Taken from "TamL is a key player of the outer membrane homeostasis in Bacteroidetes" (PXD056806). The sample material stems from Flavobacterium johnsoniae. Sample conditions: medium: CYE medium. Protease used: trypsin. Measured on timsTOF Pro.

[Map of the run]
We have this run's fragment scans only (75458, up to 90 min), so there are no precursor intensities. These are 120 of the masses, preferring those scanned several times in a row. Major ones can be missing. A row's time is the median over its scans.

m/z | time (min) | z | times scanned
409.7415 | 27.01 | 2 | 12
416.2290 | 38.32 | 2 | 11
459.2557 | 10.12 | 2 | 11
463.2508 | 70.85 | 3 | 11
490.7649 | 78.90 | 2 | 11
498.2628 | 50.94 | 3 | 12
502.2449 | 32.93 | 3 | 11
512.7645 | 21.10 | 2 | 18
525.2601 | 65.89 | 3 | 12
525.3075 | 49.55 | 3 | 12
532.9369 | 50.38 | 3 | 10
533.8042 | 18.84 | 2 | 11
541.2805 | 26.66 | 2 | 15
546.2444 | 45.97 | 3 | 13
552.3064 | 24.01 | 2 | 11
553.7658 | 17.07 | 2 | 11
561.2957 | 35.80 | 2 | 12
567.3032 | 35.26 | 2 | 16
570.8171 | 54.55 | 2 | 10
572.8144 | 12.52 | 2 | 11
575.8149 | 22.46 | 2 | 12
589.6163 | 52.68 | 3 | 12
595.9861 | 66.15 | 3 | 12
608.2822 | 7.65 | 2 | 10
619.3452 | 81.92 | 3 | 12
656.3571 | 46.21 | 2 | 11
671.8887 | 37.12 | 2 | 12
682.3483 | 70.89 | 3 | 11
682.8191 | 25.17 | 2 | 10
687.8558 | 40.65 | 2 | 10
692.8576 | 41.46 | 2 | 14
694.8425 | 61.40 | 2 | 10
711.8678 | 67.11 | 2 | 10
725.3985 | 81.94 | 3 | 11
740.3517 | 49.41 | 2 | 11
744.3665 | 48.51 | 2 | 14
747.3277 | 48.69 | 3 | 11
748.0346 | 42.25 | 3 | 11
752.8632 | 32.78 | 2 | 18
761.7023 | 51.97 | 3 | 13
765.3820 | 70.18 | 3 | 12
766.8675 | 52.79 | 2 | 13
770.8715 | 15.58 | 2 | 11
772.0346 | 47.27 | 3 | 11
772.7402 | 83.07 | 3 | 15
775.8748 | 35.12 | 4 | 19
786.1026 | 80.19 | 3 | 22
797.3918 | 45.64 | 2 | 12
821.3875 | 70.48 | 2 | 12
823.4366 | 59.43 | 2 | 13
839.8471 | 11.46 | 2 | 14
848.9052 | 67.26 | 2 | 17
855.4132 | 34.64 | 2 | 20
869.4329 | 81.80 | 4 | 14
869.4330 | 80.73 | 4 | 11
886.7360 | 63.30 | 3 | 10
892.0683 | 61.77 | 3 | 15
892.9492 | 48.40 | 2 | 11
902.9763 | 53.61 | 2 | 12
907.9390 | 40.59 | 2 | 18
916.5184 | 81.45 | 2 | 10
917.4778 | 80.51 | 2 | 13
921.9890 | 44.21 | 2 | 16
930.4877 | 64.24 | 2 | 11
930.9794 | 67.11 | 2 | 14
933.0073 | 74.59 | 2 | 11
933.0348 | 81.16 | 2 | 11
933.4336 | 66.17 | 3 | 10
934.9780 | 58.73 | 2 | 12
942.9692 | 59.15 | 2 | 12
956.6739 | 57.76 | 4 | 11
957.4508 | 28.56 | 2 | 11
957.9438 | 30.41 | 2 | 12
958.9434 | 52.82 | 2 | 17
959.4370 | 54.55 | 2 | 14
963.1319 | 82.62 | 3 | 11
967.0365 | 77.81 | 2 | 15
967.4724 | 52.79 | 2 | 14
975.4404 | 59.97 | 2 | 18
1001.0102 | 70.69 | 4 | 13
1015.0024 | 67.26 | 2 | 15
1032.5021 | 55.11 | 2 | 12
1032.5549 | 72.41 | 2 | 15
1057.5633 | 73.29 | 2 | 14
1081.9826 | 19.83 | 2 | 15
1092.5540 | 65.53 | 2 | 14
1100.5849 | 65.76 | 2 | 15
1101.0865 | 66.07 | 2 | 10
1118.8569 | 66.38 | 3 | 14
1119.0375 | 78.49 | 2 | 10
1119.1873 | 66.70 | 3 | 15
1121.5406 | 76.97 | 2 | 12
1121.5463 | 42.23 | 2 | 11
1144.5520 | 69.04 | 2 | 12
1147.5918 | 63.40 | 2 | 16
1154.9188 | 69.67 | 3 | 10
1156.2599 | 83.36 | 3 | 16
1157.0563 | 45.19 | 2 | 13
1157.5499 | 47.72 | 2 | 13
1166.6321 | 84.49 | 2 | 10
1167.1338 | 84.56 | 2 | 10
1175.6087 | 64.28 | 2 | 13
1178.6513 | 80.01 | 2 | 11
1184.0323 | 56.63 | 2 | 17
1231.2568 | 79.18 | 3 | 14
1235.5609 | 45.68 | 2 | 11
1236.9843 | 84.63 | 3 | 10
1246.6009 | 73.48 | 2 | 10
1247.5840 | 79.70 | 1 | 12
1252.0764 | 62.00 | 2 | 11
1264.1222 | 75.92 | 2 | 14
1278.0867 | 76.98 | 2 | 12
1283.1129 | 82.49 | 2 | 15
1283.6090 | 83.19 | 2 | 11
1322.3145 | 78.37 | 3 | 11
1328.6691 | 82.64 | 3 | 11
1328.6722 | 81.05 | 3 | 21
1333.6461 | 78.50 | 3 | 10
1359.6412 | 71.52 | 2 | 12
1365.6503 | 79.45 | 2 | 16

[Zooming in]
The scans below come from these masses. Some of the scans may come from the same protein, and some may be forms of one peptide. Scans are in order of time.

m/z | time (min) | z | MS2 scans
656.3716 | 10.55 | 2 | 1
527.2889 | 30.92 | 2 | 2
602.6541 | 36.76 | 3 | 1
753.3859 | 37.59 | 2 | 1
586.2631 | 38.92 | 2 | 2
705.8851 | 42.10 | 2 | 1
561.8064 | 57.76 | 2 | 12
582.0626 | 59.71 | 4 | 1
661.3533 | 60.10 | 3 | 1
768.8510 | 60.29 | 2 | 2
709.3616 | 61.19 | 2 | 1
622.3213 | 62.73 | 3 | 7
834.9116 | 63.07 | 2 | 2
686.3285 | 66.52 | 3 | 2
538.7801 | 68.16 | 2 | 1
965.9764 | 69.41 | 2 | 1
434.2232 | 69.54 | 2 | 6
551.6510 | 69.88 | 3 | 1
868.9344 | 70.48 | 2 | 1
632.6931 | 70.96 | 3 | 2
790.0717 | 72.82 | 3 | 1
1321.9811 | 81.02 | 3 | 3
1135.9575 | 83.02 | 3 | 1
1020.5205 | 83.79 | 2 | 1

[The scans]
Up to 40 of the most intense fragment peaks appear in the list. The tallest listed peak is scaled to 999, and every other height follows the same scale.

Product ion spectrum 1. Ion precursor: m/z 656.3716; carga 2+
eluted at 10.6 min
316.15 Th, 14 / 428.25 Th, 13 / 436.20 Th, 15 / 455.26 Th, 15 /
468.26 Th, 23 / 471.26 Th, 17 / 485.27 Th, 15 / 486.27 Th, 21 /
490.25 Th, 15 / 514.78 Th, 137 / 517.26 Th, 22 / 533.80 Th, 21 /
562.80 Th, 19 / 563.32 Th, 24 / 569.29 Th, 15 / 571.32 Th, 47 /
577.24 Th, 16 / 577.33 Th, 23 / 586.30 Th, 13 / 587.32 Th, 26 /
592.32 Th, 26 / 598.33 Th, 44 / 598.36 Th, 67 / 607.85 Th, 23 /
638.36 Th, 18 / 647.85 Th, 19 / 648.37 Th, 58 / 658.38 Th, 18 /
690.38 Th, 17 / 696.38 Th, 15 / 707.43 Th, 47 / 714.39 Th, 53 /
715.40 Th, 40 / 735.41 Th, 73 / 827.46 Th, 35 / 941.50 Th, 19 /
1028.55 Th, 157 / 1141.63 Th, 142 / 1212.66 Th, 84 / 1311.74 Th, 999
Sequence: VAISNLHSNTKK
Assignment confidence: almost certain
Source protein: Ribonucleoside-diphosphate reductase (SAMN05444388_11141, A0A1M5T9S9)
Identified fragments:
| m/z | ion |
|---|---|
| 428.25 | int ISNL |
| 471.26 | y8^2+ |
| 485.27 | b5 |
| 514.78 | y9^2+ |
| 562.80 | y10-17^2+ |
| 571.32 | y10^2+ |
| 577.33 | y5 |
| 598.33 | y11-17^2+ |
| 598.36 | b6 |
| 647.85 | precursor-17^2+ |
| 696.38 | y6-18 |
| 714.39 | y6 |
| 735.41 | b7 |
| 827.46 | y7 |
| 941.50 | y8 |
| 1028.55 | y9 |
| 1141.63 | y10 |
| 1212.66 | y11 |
| 1311.74 | precursor |

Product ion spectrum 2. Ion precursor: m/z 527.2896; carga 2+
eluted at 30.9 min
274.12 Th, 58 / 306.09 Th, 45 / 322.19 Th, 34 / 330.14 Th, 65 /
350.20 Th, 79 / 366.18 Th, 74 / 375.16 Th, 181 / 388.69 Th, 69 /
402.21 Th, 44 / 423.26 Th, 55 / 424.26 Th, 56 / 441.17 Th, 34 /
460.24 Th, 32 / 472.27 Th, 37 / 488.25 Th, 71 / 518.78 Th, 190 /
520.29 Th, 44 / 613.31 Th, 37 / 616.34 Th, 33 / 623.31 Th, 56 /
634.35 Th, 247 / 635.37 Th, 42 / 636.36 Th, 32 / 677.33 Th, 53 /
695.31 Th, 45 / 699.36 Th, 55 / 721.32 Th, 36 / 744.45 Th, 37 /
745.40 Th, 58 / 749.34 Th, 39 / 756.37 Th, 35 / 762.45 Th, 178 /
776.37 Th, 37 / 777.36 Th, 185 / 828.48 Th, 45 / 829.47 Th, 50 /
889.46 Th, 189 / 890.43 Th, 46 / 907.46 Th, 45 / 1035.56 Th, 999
Sequence: no reliable match

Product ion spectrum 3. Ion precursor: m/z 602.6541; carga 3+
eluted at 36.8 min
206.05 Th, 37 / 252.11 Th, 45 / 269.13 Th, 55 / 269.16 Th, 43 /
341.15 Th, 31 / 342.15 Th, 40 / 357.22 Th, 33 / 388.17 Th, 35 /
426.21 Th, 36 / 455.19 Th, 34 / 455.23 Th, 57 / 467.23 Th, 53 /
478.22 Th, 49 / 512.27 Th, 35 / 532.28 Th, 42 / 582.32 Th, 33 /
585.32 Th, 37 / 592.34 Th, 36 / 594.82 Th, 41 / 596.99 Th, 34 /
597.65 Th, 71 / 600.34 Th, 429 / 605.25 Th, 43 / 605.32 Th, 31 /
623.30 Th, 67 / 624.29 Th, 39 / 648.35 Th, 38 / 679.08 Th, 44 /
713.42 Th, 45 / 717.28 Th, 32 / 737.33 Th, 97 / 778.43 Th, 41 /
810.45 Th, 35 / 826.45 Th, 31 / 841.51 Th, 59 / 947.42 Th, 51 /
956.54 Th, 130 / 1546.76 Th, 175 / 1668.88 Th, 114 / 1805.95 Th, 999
Sequence: HNGSVQNIDKIPQDLK
Assignment confidence: almost certain
Source protein: Ribonucleoside-diphosphate reductase (SAMN05444388_11141, A0A1M5T9S9)
Identified fragments:
| m/z | ion |
|---|---|
| 252.11 | b2 |
| 341.15 | int PQD |
| 357.22 | y6^2+ |
| 582.32 | y5-18 |
| 592.34 | y10^2+ |
| 594.82 | b11-18^2+ |
| 596.99 | precursor-17^3+ |
| 600.34 | y5 |
| 623.30 | b6 |
| 713.42 | y6 |
| 737.33 | b7 |
| 826.45 | y15-17^2+ |
| 841.51 | y7 |
| 947.42 | b9-18 |
| 956.54 | y8 |
| 1546.76 | b14 |
| 1668.88 | y15 |
| 1805.95 | precursor |

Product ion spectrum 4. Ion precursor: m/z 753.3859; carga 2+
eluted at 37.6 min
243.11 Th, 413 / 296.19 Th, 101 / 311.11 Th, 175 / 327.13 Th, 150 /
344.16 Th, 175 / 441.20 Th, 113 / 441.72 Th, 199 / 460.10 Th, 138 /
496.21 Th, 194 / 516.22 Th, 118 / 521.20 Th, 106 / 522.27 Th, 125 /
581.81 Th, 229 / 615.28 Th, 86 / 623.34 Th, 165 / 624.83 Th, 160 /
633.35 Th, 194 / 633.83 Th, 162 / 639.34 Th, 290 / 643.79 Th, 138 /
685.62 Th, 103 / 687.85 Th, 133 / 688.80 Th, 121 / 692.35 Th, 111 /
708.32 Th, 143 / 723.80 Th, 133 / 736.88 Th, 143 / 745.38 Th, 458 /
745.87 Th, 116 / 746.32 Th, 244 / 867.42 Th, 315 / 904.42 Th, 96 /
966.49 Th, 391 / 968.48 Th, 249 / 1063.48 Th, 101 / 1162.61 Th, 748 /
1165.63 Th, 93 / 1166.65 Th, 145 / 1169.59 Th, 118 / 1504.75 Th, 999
Sequence: NQTPVVSQNYDLK
Assignment confidence: almost certain
Source protein: Alpha-2-macroglobulin domain protein (Fjoh_0415, A5FMW7)
Identified fragments:
| m/z | ion |
|---|---|
| 243.11 | b2 |
| 296.19 | int PVV |
| 327.13 | b3-17 |
| 344.16 | b3 |
| 441.20 | b4 |
| 522.27 | b5-18 |
| 581.81 | y10^2+ |
| 639.34 | b6 |
| 687.85 | y12-17^2+ |
| 867.42 | y7 |
| 966.49 | y8 |
| 968.48 | b9 |
| 1162.61 | y10 |

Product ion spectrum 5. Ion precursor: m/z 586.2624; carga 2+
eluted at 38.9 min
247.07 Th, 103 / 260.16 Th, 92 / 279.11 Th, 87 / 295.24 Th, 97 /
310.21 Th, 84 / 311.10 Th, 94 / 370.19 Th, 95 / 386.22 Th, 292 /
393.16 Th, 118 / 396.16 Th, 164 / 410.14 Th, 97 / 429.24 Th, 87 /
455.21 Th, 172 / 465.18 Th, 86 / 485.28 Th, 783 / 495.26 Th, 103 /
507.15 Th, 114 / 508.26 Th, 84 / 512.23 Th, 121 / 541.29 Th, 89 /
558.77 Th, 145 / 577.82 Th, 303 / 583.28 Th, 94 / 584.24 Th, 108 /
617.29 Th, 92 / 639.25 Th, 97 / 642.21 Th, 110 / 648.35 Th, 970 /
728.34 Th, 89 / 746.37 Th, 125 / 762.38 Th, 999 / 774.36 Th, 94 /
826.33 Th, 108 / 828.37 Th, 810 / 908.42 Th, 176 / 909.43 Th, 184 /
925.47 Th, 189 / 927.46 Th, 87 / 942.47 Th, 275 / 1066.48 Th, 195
Sequence: DMYNYVNPR
Assignment confidence: almost certain
Source protein: Ribonucleoside-diphosphate reductase (SAMN05444388_11141, A0A1M5T9S9)
Identified fragments:
| m/z | ion |
|---|---|
| 247.07 | b2 |
| 386.22 | y3 |
| 410.14 | b3 |
| 485.28 | y4 |
| 507.15 | b4-17 |
| 648.35 | y5 |
| 762.38 | y6 |
| 908.42 | y7-17 |
| 909.43 | y7-17 isotope |
| 925.47 | y7 |

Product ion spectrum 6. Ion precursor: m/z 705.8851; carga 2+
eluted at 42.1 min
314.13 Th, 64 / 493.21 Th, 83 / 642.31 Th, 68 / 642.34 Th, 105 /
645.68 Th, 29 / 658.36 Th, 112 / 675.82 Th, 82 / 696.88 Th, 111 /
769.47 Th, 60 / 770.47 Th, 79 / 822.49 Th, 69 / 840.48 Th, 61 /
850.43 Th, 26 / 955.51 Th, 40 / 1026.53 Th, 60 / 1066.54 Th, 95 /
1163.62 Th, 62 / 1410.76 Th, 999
Sequence: PESEKASIIAHTK
Assignment confidence: almost certain
Source protein: Blue (Type 1) copper domain protein (Fjoh_2412, A5FH82)
Identified fragments:
| m/z | ion |
|---|---|
| 314.13 | b3 |
| 642.31 | b6 |
| 696.88 | precursor-18^2+ |
| 769.47 | y7 |
| 822.49 | y8-18 |
| 840.48 | y8 |
| 955.51 | b9 |
| 1026.53 | b10 |
| 1163.62 | b11 |
| 1410.76 | precursor |

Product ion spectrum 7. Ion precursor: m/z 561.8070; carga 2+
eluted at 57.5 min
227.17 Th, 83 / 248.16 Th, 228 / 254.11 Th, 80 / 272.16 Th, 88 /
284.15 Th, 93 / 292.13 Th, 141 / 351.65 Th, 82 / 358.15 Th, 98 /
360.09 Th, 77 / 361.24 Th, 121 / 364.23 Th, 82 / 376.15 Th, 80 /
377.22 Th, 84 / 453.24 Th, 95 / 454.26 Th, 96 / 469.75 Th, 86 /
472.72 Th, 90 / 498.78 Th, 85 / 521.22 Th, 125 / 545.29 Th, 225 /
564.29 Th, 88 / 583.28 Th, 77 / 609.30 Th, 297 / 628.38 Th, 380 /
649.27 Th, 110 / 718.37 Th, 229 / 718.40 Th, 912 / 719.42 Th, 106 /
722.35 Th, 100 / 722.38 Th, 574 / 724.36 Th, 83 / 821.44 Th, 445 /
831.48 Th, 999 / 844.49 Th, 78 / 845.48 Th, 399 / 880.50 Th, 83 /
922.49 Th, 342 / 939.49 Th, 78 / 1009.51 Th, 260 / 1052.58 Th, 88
Sequence: AGYIDEIITK
Assignment confidence: highly likely
Source protein: Imidazolonepropionase (hutI, A5FB49)
Identified fragments:
| m/z | ion |
|---|---|
| 248.16 | y2 |
| 292.13 | b3 |
| 361.24 | y3 |
| 649.27 | b6 |
| 718.40 | y6 |
| 831.48 | y7 |

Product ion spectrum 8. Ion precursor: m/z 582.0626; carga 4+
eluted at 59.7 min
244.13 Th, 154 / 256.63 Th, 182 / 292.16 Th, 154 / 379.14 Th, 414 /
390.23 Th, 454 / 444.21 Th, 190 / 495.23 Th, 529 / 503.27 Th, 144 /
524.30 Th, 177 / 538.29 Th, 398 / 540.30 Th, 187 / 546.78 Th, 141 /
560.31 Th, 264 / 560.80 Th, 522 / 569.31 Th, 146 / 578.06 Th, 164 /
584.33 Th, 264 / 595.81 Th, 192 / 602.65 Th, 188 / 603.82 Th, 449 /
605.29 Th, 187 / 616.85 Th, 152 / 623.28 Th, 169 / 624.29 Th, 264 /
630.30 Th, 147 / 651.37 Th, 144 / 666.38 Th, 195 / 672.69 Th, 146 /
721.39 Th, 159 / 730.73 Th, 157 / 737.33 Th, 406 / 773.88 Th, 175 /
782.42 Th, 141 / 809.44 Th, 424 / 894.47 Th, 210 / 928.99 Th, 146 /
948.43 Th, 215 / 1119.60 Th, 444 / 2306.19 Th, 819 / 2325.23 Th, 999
Relative to scan 3, this peptide measures about 519.28 Da heavier. Shared peaks include that scan's b6 and b7. Moved by the same mass, divided by the ion's charge: that scan's y5 to 1119.60 (y9 here), y6^2+ to 616.85 (y10^2+ here).
Sequence: HNGSVQNIDKIPQDLKDLYK
Assignment confidence: highly likely
Source protein: Ribonucleoside-diphosphate reductase (SAMN05444388_11141, A0A1M5T9S9)
Identified fragments:
| m/z | ion |
|---|---|
| 244.13 | int DK |
| 379.14 | b4-17 |
| 390.23 | y6^2+ |
| 495.23 | b5 |
| 503.27 | y8-17^2+ |
| 538.29 | y4 |
| 560.31 | y9^2+ |
| 603.82 | b11^2+ |
| 605.29 | b6-18 |
| 616.85 | y10^2+ |
| 623.28 | b6 |
| 666.38 | y5 |
| 672.69 | b18^3+ |
| 737.33 | b7 |
| 773.88 | b14^2+ |
| 894.47 | b16^2+ |
| 948.43 | b9-17 |
| 1119.60 | y9 |
| 2325.23 | precursor |

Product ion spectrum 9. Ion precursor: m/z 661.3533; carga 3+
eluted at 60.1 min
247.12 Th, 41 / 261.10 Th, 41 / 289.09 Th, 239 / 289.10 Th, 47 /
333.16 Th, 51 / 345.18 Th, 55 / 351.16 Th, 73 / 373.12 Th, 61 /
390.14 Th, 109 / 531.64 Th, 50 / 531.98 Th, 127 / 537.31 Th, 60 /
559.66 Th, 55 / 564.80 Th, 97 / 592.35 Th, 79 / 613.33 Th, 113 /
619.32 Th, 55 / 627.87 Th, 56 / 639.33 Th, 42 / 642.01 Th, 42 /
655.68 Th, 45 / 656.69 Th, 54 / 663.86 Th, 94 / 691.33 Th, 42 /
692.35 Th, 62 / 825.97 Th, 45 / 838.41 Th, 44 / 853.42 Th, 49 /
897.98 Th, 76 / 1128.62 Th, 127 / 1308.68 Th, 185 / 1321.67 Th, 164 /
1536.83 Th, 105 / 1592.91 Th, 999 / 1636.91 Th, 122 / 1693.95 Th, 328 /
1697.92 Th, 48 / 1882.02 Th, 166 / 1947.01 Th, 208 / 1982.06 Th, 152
Sequence: C[Carbamidomethyl]QTPELAAEITVQPIRR
Assignment confidence: about even
Source protein: Uroporphyrinogen decarboxylase (hemE, A5FLE7), if the peptide is right
Identified fragments:
| m/z | ion |
|---|---|
| 289.10 | b2 |
| 373.12 | b3-17 |
| 390.14 | b3 |
| 531.64 | y14^3+ |
| 655.68 | precursor-17^3+ |
| 1592.91 | y14 |
| 1693.95 | y15 |
| 1982.06 | precursor |

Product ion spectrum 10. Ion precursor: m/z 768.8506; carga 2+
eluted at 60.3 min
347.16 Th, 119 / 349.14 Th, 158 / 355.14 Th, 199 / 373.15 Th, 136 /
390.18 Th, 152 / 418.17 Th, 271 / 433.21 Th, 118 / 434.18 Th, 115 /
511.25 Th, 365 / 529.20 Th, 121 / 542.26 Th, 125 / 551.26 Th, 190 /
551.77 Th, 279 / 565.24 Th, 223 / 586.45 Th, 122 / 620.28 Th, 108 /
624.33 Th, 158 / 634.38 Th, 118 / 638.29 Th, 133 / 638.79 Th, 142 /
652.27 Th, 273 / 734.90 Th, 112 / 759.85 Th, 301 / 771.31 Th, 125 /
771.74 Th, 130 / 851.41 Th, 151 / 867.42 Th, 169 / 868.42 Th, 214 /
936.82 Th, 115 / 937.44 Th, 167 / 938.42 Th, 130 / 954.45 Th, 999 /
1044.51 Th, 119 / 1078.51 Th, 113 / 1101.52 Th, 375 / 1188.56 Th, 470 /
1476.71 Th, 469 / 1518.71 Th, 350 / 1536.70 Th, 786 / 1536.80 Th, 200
Sequence: GGFSSFSQDLNSYK
Assignment confidence: almost certain
Source protein: Outer membrane protein beta-barrel domain-containing protein (Fjoh_2498, A5FGZ4)
Identified fragments:
| m/z | ion |
|---|---|
| 418.17 | b5-18 |
| 511.25 | y4 |
| 542.26 | y9-18^2+ |
| 551.26 | y9^2+ |
| 565.24 | b6-18 |
| 624.33 | y5 |
| 638.29 | y11^2+ |
| 638.79 | y11^2+ isotope |
| 652.27 | b7-18 |
| 759.85 | precursor-18^2+ |
| 867.42 | y7 |
| 937.44 | y8-17 |
| 954.45 | y8 |
| 1101.52 | y9 |
| 1188.56 | y10 |
| 1536.70 | precursor |

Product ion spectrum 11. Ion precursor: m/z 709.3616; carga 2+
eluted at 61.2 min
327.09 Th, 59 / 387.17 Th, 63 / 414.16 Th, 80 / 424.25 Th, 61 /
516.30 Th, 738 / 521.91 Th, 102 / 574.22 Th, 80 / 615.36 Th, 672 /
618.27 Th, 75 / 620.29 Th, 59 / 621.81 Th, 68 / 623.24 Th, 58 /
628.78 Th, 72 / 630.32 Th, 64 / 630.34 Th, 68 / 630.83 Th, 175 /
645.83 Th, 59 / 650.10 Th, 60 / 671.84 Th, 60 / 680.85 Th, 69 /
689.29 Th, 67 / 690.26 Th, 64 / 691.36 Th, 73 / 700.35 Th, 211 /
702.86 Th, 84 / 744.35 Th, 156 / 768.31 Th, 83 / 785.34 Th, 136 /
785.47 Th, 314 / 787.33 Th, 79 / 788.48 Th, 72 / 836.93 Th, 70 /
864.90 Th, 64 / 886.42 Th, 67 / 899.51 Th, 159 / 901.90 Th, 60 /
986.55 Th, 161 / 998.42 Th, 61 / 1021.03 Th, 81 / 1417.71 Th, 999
Sequence: GTN[Deamidated]GTSNGIVPMLR
Assignment confidence: highly likely
Source protein: Ribonucleoside-diphosphate reductase (SAMN05444388_11141, A0A1M5T9S9)
Identified fragments:
| m/z | ion |
|---|---|
| 414.16 | b5-18 |
| 516.30 | y4 |
| 615.36 | y5 |
| 621.81 | y12-17^2+ |
| 630.32 | y12^2+ |
| 671.84 | y13-18^2+ |
| 680.85 | y13^2+ |
| 690.26 | b8 |
| 700.35 | precursor-18^2+ |
| 785.34 | b9-18 |
| 785.47 | y7 |
| 899.51 | y8 |
| 986.55 | y9 |
| 1417.71 | precursor |

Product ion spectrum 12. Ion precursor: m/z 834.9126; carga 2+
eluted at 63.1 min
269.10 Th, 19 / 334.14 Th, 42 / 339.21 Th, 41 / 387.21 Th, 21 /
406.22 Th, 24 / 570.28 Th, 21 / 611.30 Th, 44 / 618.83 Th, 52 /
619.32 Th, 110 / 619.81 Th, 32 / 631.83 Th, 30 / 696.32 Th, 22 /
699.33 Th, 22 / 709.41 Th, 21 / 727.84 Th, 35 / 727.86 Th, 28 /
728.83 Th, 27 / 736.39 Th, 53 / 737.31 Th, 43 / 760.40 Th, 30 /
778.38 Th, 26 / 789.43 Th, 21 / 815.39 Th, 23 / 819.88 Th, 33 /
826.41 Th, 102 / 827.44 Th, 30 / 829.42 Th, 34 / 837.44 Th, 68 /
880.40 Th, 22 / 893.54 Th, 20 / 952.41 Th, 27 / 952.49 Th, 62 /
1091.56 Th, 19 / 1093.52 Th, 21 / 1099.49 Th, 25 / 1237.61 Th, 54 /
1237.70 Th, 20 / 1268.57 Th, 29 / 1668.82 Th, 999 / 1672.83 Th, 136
Sequence: LTSMHFYAWQSGLK
Assignment confidence: highly likely
Source protein: Ribonucleoside-diphosphate reductase (SAMN05444388_11141, A0A1M5T9S9)
Identified fragments:
| m/z | ion |
|---|---|
| 570.28 | b5 |
| 696.32 | b12-18^2+ |
| 699.33 | b6-18 |
| 727.84 | y12^2+ |
| 778.38 | y13^2+ |
| 789.43 | y7 |
| 826.41 | precursor-17^2+ |
| 880.40 | b7 |
| 952.49 | y8 |
| 1668.82 | precursor |

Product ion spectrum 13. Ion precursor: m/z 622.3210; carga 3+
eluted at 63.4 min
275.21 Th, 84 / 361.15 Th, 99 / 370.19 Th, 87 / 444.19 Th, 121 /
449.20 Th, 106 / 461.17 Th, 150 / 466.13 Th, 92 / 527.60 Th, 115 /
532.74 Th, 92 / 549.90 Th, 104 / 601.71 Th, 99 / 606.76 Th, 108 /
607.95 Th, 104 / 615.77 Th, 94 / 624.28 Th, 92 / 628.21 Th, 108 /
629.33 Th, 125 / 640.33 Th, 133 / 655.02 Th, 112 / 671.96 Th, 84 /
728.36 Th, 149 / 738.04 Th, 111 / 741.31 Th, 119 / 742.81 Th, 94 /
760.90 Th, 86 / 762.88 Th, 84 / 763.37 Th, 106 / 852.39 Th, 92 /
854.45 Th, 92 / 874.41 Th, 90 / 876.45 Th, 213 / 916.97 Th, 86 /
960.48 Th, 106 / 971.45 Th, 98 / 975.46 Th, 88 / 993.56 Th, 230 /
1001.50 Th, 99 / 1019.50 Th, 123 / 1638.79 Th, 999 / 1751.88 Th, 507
Sequence: LLGGGEEDTIEFTIDKK
Assignment confidence: highly likely
Source protein: Blue (Type 1) copper domain protein (Fjoh_2412, A5FH82)
Identified fragments:
| m/z | ion |
|---|---|
| 275.21 | y2 |
| 762.88 | y13^2+ |
| 876.45 | y16^2+ |
| 993.56 | y8 |
| 1638.79 | y15 |
| 1751.88 | y16 |

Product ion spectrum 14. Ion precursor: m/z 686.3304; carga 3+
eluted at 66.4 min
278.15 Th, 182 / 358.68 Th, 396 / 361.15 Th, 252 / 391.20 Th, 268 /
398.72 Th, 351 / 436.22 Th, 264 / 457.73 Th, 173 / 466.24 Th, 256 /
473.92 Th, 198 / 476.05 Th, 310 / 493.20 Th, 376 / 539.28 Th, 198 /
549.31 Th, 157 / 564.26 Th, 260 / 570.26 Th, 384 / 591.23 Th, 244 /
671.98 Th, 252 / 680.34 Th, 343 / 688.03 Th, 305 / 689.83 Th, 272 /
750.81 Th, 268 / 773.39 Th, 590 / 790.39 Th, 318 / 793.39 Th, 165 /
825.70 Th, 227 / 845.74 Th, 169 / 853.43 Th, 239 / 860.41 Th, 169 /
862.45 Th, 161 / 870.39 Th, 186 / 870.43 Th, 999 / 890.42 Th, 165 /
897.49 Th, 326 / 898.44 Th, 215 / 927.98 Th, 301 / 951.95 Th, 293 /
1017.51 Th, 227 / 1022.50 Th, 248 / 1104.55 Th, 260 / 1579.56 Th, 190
Sequence: KGSYPFIC[Carbamidomethyl]SFPGHVAMMK
Assignment confidence: highly likely
Source protein: Blue (Type 1) copper domain protein (Fjoh_2412, A5FH82)
Identified fragments:
| m/z | ion |
|---|---|
| 278.15 | y2 |
| 358.68 | y6^2+ |
| 361.15 | int IC[Carbamidomethyl]S |
| 436.22 | b4 |
| 680.34 | b6 |
| 773.39 | y7 |
| 870.43 | y8 |
| 890.42 | b16^2+ |
| 1017.51 | y9 |
| 1104.55 | y10 |

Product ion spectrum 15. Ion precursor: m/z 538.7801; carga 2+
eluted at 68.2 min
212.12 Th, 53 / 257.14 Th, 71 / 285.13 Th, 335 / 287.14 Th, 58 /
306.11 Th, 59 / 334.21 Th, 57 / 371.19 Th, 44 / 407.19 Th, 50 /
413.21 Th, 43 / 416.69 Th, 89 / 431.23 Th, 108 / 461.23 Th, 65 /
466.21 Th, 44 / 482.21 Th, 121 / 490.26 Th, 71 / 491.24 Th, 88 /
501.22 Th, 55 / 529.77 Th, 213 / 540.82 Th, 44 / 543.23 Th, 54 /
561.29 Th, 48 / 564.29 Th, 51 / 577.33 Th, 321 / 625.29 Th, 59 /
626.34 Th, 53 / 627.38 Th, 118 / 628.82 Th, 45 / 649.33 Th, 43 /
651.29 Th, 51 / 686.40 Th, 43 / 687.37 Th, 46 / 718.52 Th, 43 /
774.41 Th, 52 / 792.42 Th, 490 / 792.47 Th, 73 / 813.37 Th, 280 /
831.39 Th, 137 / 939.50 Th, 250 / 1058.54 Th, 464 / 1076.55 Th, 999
Sequence: no reliable match

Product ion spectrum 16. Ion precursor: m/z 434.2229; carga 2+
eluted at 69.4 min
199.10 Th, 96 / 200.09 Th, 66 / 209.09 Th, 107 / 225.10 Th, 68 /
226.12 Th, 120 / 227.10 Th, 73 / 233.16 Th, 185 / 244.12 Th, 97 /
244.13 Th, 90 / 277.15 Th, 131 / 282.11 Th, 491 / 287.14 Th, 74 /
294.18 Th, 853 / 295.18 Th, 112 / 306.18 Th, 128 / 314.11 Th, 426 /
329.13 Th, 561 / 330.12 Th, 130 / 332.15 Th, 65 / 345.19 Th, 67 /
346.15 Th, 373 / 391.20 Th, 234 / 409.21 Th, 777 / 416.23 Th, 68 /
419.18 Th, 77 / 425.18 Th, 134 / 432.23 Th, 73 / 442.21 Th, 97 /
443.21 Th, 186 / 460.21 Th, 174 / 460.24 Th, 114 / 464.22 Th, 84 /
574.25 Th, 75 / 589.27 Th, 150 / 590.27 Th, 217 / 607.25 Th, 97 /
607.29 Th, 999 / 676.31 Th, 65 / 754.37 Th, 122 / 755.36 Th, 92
Sequence: unassigned

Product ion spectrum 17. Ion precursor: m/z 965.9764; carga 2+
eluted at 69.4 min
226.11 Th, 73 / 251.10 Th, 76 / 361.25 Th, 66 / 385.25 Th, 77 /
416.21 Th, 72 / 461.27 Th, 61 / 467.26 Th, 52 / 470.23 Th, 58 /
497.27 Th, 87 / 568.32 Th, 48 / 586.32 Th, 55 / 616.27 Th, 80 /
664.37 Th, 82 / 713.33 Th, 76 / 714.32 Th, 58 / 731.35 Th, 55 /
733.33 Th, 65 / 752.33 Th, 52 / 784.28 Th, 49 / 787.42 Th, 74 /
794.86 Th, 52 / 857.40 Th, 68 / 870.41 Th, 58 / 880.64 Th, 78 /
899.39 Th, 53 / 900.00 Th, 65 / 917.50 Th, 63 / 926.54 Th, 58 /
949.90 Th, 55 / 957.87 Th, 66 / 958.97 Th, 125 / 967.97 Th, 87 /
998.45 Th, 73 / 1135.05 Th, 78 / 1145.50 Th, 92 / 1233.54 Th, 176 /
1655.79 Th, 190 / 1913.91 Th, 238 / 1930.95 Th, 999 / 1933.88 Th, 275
Sequence: ITGLNSLSFESAYNEASK
Assignment confidence: about even
Source protein: Hydroxymethylglutaryl-CoA lyase (SAMN05444388_10648, A0A1M5PU29), if the peptide is right
Identified fragments:
| m/z | ion |
|---|---|
| 385.25 | b4 |
| 416.21 | y4-18 |
| 568.32 | b6-18 |
| 586.32 | b6 |
| 998.45 | y9 |
| 1145.50 | y10 |
| 1930.95 | precursor |

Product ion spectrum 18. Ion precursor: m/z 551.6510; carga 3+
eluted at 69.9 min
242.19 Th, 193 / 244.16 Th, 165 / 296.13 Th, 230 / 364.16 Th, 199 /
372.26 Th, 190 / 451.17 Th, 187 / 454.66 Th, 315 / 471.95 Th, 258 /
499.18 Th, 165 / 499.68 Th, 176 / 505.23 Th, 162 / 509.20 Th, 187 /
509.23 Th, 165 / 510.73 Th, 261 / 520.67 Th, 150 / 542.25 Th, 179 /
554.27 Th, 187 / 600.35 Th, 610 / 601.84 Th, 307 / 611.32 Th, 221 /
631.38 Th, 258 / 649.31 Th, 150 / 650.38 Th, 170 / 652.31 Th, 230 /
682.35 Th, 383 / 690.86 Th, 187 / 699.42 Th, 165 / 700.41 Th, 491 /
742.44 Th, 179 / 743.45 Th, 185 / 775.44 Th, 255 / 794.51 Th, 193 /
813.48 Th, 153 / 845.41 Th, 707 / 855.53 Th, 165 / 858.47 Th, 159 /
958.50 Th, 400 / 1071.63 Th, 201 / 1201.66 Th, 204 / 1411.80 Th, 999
Sequence: LQPLMQSLQELKPK
Assignment confidence: highly likely
Source protein: Transport-associated protein (Fjoh_4528, A5FB93)
Identified fragments:
| m/z | ion |
|---|---|
| 244.16 | y2 |
| 372.26 | y3 |
| 742.44 | y6 |
| 855.53 | y7 |
| 1201.66 | y10 |
| 1411.80 | y12 |

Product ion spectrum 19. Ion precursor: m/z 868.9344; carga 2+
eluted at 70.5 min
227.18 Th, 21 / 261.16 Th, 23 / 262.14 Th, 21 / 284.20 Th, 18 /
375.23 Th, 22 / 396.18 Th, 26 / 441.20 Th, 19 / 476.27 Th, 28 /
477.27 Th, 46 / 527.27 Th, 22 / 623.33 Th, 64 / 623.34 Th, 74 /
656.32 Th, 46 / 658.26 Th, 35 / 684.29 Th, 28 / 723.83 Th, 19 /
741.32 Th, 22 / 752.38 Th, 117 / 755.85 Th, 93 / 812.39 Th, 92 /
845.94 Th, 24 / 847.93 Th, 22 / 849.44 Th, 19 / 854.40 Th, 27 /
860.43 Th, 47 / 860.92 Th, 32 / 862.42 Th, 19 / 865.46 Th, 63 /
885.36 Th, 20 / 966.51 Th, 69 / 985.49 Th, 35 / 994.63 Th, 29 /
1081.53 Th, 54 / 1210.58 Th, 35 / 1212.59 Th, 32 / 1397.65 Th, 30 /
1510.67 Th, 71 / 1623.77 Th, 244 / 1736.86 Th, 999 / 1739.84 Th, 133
Compared with scan 13, the neutral mass is about 128.09 Da lighter. Shifted by that mass, divided by the ion's charge: scan 13's y8 to 865.46 (y7 here), y16 to 1623.77 (y15 here), y16^2+ to 812.39 (y15^2+ here).
Sequence: LLGGGEEDTIEFTIDK
Assignment confidence: almost certain
Source protein: Blue (Type 1) copper domain protein (Fjoh_2412, A5FH82)
Identified fragments:
| m/z | ion |
|---|---|
| 227.18 | b2 |
| 262.14 | y2 |
| 284.20 | b3 |
| 375.23 | y3 |
| 476.27 | y4 |
| 623.34 | y5 |
| 656.32 | b7 |
| 752.38 | y6 |
| 755.85 | y14^2+ |
| 812.39 | y15^2+ |
| 854.40 | b9-18 |
| 860.43 | precursor-17^2+ |
| 865.46 | y7 |
| 966.51 | y8 |
| 985.49 | b10 |
| 1081.53 | y9 |
| 1210.58 | y10 |
| 1510.67 | y14 |
| 1623.77 | y15 |
| 1736.86 | precursor |

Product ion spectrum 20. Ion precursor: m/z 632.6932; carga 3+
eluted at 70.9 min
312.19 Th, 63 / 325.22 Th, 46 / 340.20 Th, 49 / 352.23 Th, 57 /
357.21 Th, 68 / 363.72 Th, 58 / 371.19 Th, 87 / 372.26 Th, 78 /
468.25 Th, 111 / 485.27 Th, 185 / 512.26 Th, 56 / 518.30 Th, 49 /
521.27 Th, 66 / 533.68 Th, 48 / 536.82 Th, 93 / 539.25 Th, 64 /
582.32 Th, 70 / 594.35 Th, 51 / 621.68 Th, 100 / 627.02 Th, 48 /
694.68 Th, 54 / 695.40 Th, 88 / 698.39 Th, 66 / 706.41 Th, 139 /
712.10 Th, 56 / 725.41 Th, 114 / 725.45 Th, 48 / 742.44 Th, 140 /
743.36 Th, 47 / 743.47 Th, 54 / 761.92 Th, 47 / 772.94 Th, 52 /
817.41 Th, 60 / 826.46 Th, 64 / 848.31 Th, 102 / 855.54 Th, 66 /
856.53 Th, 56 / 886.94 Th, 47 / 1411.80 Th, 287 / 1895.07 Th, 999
Relative to scan 18, this peptide measures about 243.13 Da heavier. Shared peaks include that scan's y3, y6, y7 and y12.
Sequence: DKLQPLMQSLQELKPK
Assignment confidence: almost certain
Source protein: Transport-associated protein (Fjoh_4528, A5FB93)
Identified fragments:
| m/z | ion |
|---|---|
| 357.21 | b3 |
| 371.19 | int LQE |
| 372.26 | y3 |
| 468.25 | b4-17 |
| 485.27 | b4 |
| 512.26 | b9-18^2+ |
| 521.27 | b9^2+ |
| 582.32 | b5 |
| 594.35 | y15^3+ |
| 627.02 | precursor-17^3+ |
| 695.40 | b6 |
| 706.41 | y12^2+ |
| 725.41 | y6-17 |
| 742.44 | y6 |
| 761.92 | y13-17^2+ |
| 826.46 | b7 |
| 855.54 | y7 |
| 1411.80 | y12 |

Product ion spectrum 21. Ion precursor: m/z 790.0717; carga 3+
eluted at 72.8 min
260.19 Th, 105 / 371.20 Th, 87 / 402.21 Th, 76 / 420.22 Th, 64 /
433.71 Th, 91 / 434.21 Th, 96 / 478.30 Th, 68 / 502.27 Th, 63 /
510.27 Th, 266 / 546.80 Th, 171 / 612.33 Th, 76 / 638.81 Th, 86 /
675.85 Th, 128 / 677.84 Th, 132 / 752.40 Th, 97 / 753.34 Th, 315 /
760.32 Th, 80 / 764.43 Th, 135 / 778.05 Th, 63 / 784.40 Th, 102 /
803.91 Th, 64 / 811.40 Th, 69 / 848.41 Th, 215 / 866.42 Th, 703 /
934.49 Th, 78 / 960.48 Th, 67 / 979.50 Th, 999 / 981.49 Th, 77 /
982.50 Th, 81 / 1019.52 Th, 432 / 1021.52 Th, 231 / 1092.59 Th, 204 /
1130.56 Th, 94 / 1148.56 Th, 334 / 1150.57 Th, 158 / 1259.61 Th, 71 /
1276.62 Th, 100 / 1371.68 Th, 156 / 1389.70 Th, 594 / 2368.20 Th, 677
Sequence: EAMGHNLIILQEGT[Dehydrated]DQSAFALK
Assignment confidence: less likely
Other candidates: EAMGHNLIILQEGTD[Dehydrated]QSAFALK (less likely)
Localization is not certain.
Source protein: Blue (Type 1) copper domain protein (Fjoh_2412, A5FH82), if the peptide is right
Identified fragments (best match):
| m/z | ion |
|---|---|
| 260.19 | y2 |
| 371.20 | int LQE |
| 433.71 | b8^2+ |
| 478.30 | y4 |
| 510.27 | y10^2+ |
| 546.80 | b10^2+ |
| 638.81 | y12^2+ |
| 753.34 | b7 |
| 764.43 | y7 |
| 784.40 | precursor-17^3+ |
| 848.41 | b8-18 |
| 866.42 | b8 |
| 979.50 | b9 |
| 1019.52 | y10 |
| 1092.59 | b10 |
| 1130.56 | y11-18 |
| 1148.56 | y11 |
| 1259.61 | y12-17 |
| 1276.62 | y12 |
| 1371.68 | y13-18 |
| 1389.70 | y13 |
| 2368.20 | precursor |

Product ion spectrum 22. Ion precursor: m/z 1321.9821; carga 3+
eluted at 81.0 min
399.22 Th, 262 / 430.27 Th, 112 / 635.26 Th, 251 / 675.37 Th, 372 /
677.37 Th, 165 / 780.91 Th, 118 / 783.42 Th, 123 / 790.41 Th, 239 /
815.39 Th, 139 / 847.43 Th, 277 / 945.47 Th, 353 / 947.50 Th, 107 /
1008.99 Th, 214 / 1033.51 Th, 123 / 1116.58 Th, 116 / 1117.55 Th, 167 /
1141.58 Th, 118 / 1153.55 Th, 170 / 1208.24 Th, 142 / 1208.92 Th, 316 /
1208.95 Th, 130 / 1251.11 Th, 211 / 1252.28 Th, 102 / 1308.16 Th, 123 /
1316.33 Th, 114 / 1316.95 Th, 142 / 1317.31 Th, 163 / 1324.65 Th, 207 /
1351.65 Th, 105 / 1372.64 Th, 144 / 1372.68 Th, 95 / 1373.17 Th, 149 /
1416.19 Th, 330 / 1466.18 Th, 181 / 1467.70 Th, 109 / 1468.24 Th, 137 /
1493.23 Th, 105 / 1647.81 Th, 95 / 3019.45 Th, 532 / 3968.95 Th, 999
Sequence: VIEGLYDGVSTSELDNLAAETAASMTIAHPDYAQLAAR
Assignment confidence: about even
Source protein: Ribonucleoside-diphosphate reductase (SAMN05444388_11141, A0A1M5T9S9), if the peptide is right
Identified fragments:
| m/z | ion |
|---|---|
| 399.22 | b4 |
| 430.27 | y4 |
| 675.37 | b6 |
| 790.41 | b7 |
| 847.43 | b8 |
| 1008.99 | y19^2+ |
| 1033.51 | b10 |
| 1116.58 | b11-18 |
| 1141.58 | y10 |
| 1208.24 | y35^3+ |
| 1251.11 | y24^2+ |
| 1316.33 | precursor-17^3+ |

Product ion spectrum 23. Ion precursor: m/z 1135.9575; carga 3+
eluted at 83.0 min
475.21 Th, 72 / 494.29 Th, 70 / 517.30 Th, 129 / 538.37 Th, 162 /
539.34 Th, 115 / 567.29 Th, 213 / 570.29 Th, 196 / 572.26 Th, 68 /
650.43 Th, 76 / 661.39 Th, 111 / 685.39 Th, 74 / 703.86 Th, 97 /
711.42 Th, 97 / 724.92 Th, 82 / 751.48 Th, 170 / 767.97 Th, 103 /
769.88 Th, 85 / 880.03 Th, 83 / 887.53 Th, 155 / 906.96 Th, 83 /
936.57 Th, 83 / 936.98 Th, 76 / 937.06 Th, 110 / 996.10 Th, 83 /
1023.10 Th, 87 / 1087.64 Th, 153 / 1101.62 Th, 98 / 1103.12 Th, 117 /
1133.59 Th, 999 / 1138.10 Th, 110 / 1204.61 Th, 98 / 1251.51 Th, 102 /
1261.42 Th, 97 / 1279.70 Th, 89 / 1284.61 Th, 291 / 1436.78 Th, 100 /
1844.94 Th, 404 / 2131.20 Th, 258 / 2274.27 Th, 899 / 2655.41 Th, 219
Sequence: unknown

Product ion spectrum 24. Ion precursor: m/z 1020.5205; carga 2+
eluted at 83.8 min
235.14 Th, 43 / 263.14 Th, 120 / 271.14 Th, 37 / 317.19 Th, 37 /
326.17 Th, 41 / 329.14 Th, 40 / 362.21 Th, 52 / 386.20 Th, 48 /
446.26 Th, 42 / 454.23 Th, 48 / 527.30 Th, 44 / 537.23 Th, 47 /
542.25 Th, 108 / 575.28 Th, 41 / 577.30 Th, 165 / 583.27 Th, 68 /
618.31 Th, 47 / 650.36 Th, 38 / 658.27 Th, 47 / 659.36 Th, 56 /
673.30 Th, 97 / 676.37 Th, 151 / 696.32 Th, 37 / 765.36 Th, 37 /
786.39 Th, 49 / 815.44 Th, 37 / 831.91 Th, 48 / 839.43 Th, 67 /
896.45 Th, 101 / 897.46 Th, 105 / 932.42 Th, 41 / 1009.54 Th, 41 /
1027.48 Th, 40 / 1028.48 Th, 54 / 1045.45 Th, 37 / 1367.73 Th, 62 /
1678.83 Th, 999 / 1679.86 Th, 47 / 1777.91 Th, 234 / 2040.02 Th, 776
Sequence: VYVPDIQESLGYVMDAIK
Assignment confidence: almost certain
Source protein: Uroporphyrinogen decarboxylase (hemE, A5FLE7)
Identified fragments:
| m/z | ion |
|---|---|
| 235.14 | a2 |
| 263.14 | b2 |
| 326.17 | int PDI |
| 362.21 | b3 |
| 446.26 | y4 |
| 454.23 | int PDIQ |
| 577.30 | y5 |
| 583.27 | int PDIQE |
| 676.37 | y6 |
| 815.44 | b7 |
| 839.43 | y7 |
| 896.45 | y8 |
| 1009.54 | y9 |
| 1678.83 | y15 |
| 1777.91 | y16 |
| 2040.02 | precursor |

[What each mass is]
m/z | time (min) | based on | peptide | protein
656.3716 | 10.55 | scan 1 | VAISNLHSNTKK | Ribonucleoside-diphosphate reductase (A0A1M5T9S9)
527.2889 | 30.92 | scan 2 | unlabelled | -
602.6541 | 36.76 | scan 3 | HNGSVQNIDKIPQDLK | Ribonucleoside-diphosphate reductase (A0A1M5T9S9)
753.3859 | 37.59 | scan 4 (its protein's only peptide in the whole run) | NQTPVVSQNYDLK | Alpha-2-macroglobulin domain protein (A5FMW7) (rests on one peptide)
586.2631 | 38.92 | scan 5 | DMYNYVNPR | Ribonucleoside-diphosphate reductase (A0A1M5T9S9)
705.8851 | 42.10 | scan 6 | PESEKASIIAHTK | Blue (Type 1) copper domain protein (A5FH82)
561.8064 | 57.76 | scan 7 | AGYIDEIITK | hutI
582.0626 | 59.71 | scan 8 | HNGSVQNIDKIPQDLKDLYK | Ribonucleoside-diphosphate reductase (A0A1M5T9S9)
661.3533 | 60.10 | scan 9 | C[Carbamidomethyl]QTPELAAEITVQPIRR (uncertain) | hemE, if the peptide is right
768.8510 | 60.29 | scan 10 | GGFSSFSQDLNSYK | Outer membrane protein beta-barrel domain-containing protein (A5FGZ4)
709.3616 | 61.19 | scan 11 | GTN[Deamidated]GTSNGIVPMLR | Ribonucleoside-diphosphate reductase (A0A1M5T9S9)
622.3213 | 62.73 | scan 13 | LLGGGEEDTIEFTIDKK | Blue (Type 1) copper domain protein (A5FH82)
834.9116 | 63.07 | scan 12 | LTSMHFYAWQSGLK | Ribonucleoside-diphosphate reductase (A0A1M5T9S9)
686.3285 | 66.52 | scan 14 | KGSYPFIC[Carbamidomethyl]SFPGHVAMMK | Blue (Type 1) copper domain protein (A5FH82)
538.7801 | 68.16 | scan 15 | unlabelled | -
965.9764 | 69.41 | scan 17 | ITGLNSLSFESAYNEASK (uncertain) | Hydroxymethylglutaryl-CoA lyase (A0A1M5PU29), if the peptide is right
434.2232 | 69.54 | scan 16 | unlabelled | -
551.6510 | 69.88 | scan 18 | LQPLMQSLQELKPK | Transport-associated protein (A5FB93)
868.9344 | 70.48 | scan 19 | LLGGGEEDTIEFTIDK | Blue (Type 1) copper domain protein (A5FH82)
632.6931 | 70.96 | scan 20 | DKLQPLMQSLQELKPK | Transport-associated protein (A5FB93)
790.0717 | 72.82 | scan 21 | EAMGHNLIILQEGT[Dehydrated]DQSAFALK (only a guess) | Blue (Type 1) copper domain protein (A5FH82), if the peptide is right
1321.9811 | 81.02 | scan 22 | VIEGLYDGVSTSELDNLAAETAASMTIAHPDYAQLAAR (uncertain) | Ribonucleoside-diphosphate reductase (A0A1M5T9S9), if the peptide is right
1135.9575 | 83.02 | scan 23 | unlabelled | -
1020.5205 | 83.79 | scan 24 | VYVPDIQESLGYVMDAIK | hemE

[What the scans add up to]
- Scans 1, 3, 5, 8, 11 and 12: 6 peptides of Ribonucleoside-diphosphate reductase (SAMN05444388_11141, A0A1M5T9S9). These scans cover residues 80-91, 99-107, 263-276, 663-682 and 721-734 of its 797 residues. Scan 22 may belong here too.
- Scans 6, 13, 14 and 19: 4 peptides of Blue (Type 1) copper domain protein (Fjoh_2412, A5FH82). These scans cover residues 121-167 of its 173 residues. Scan 21 may belong here too.
- Scans 18 and 20: 2 peptides of Transport-associated protein (Fjoh_4528, A5FB93). These scans cover residues 135-150 of its 159 residues.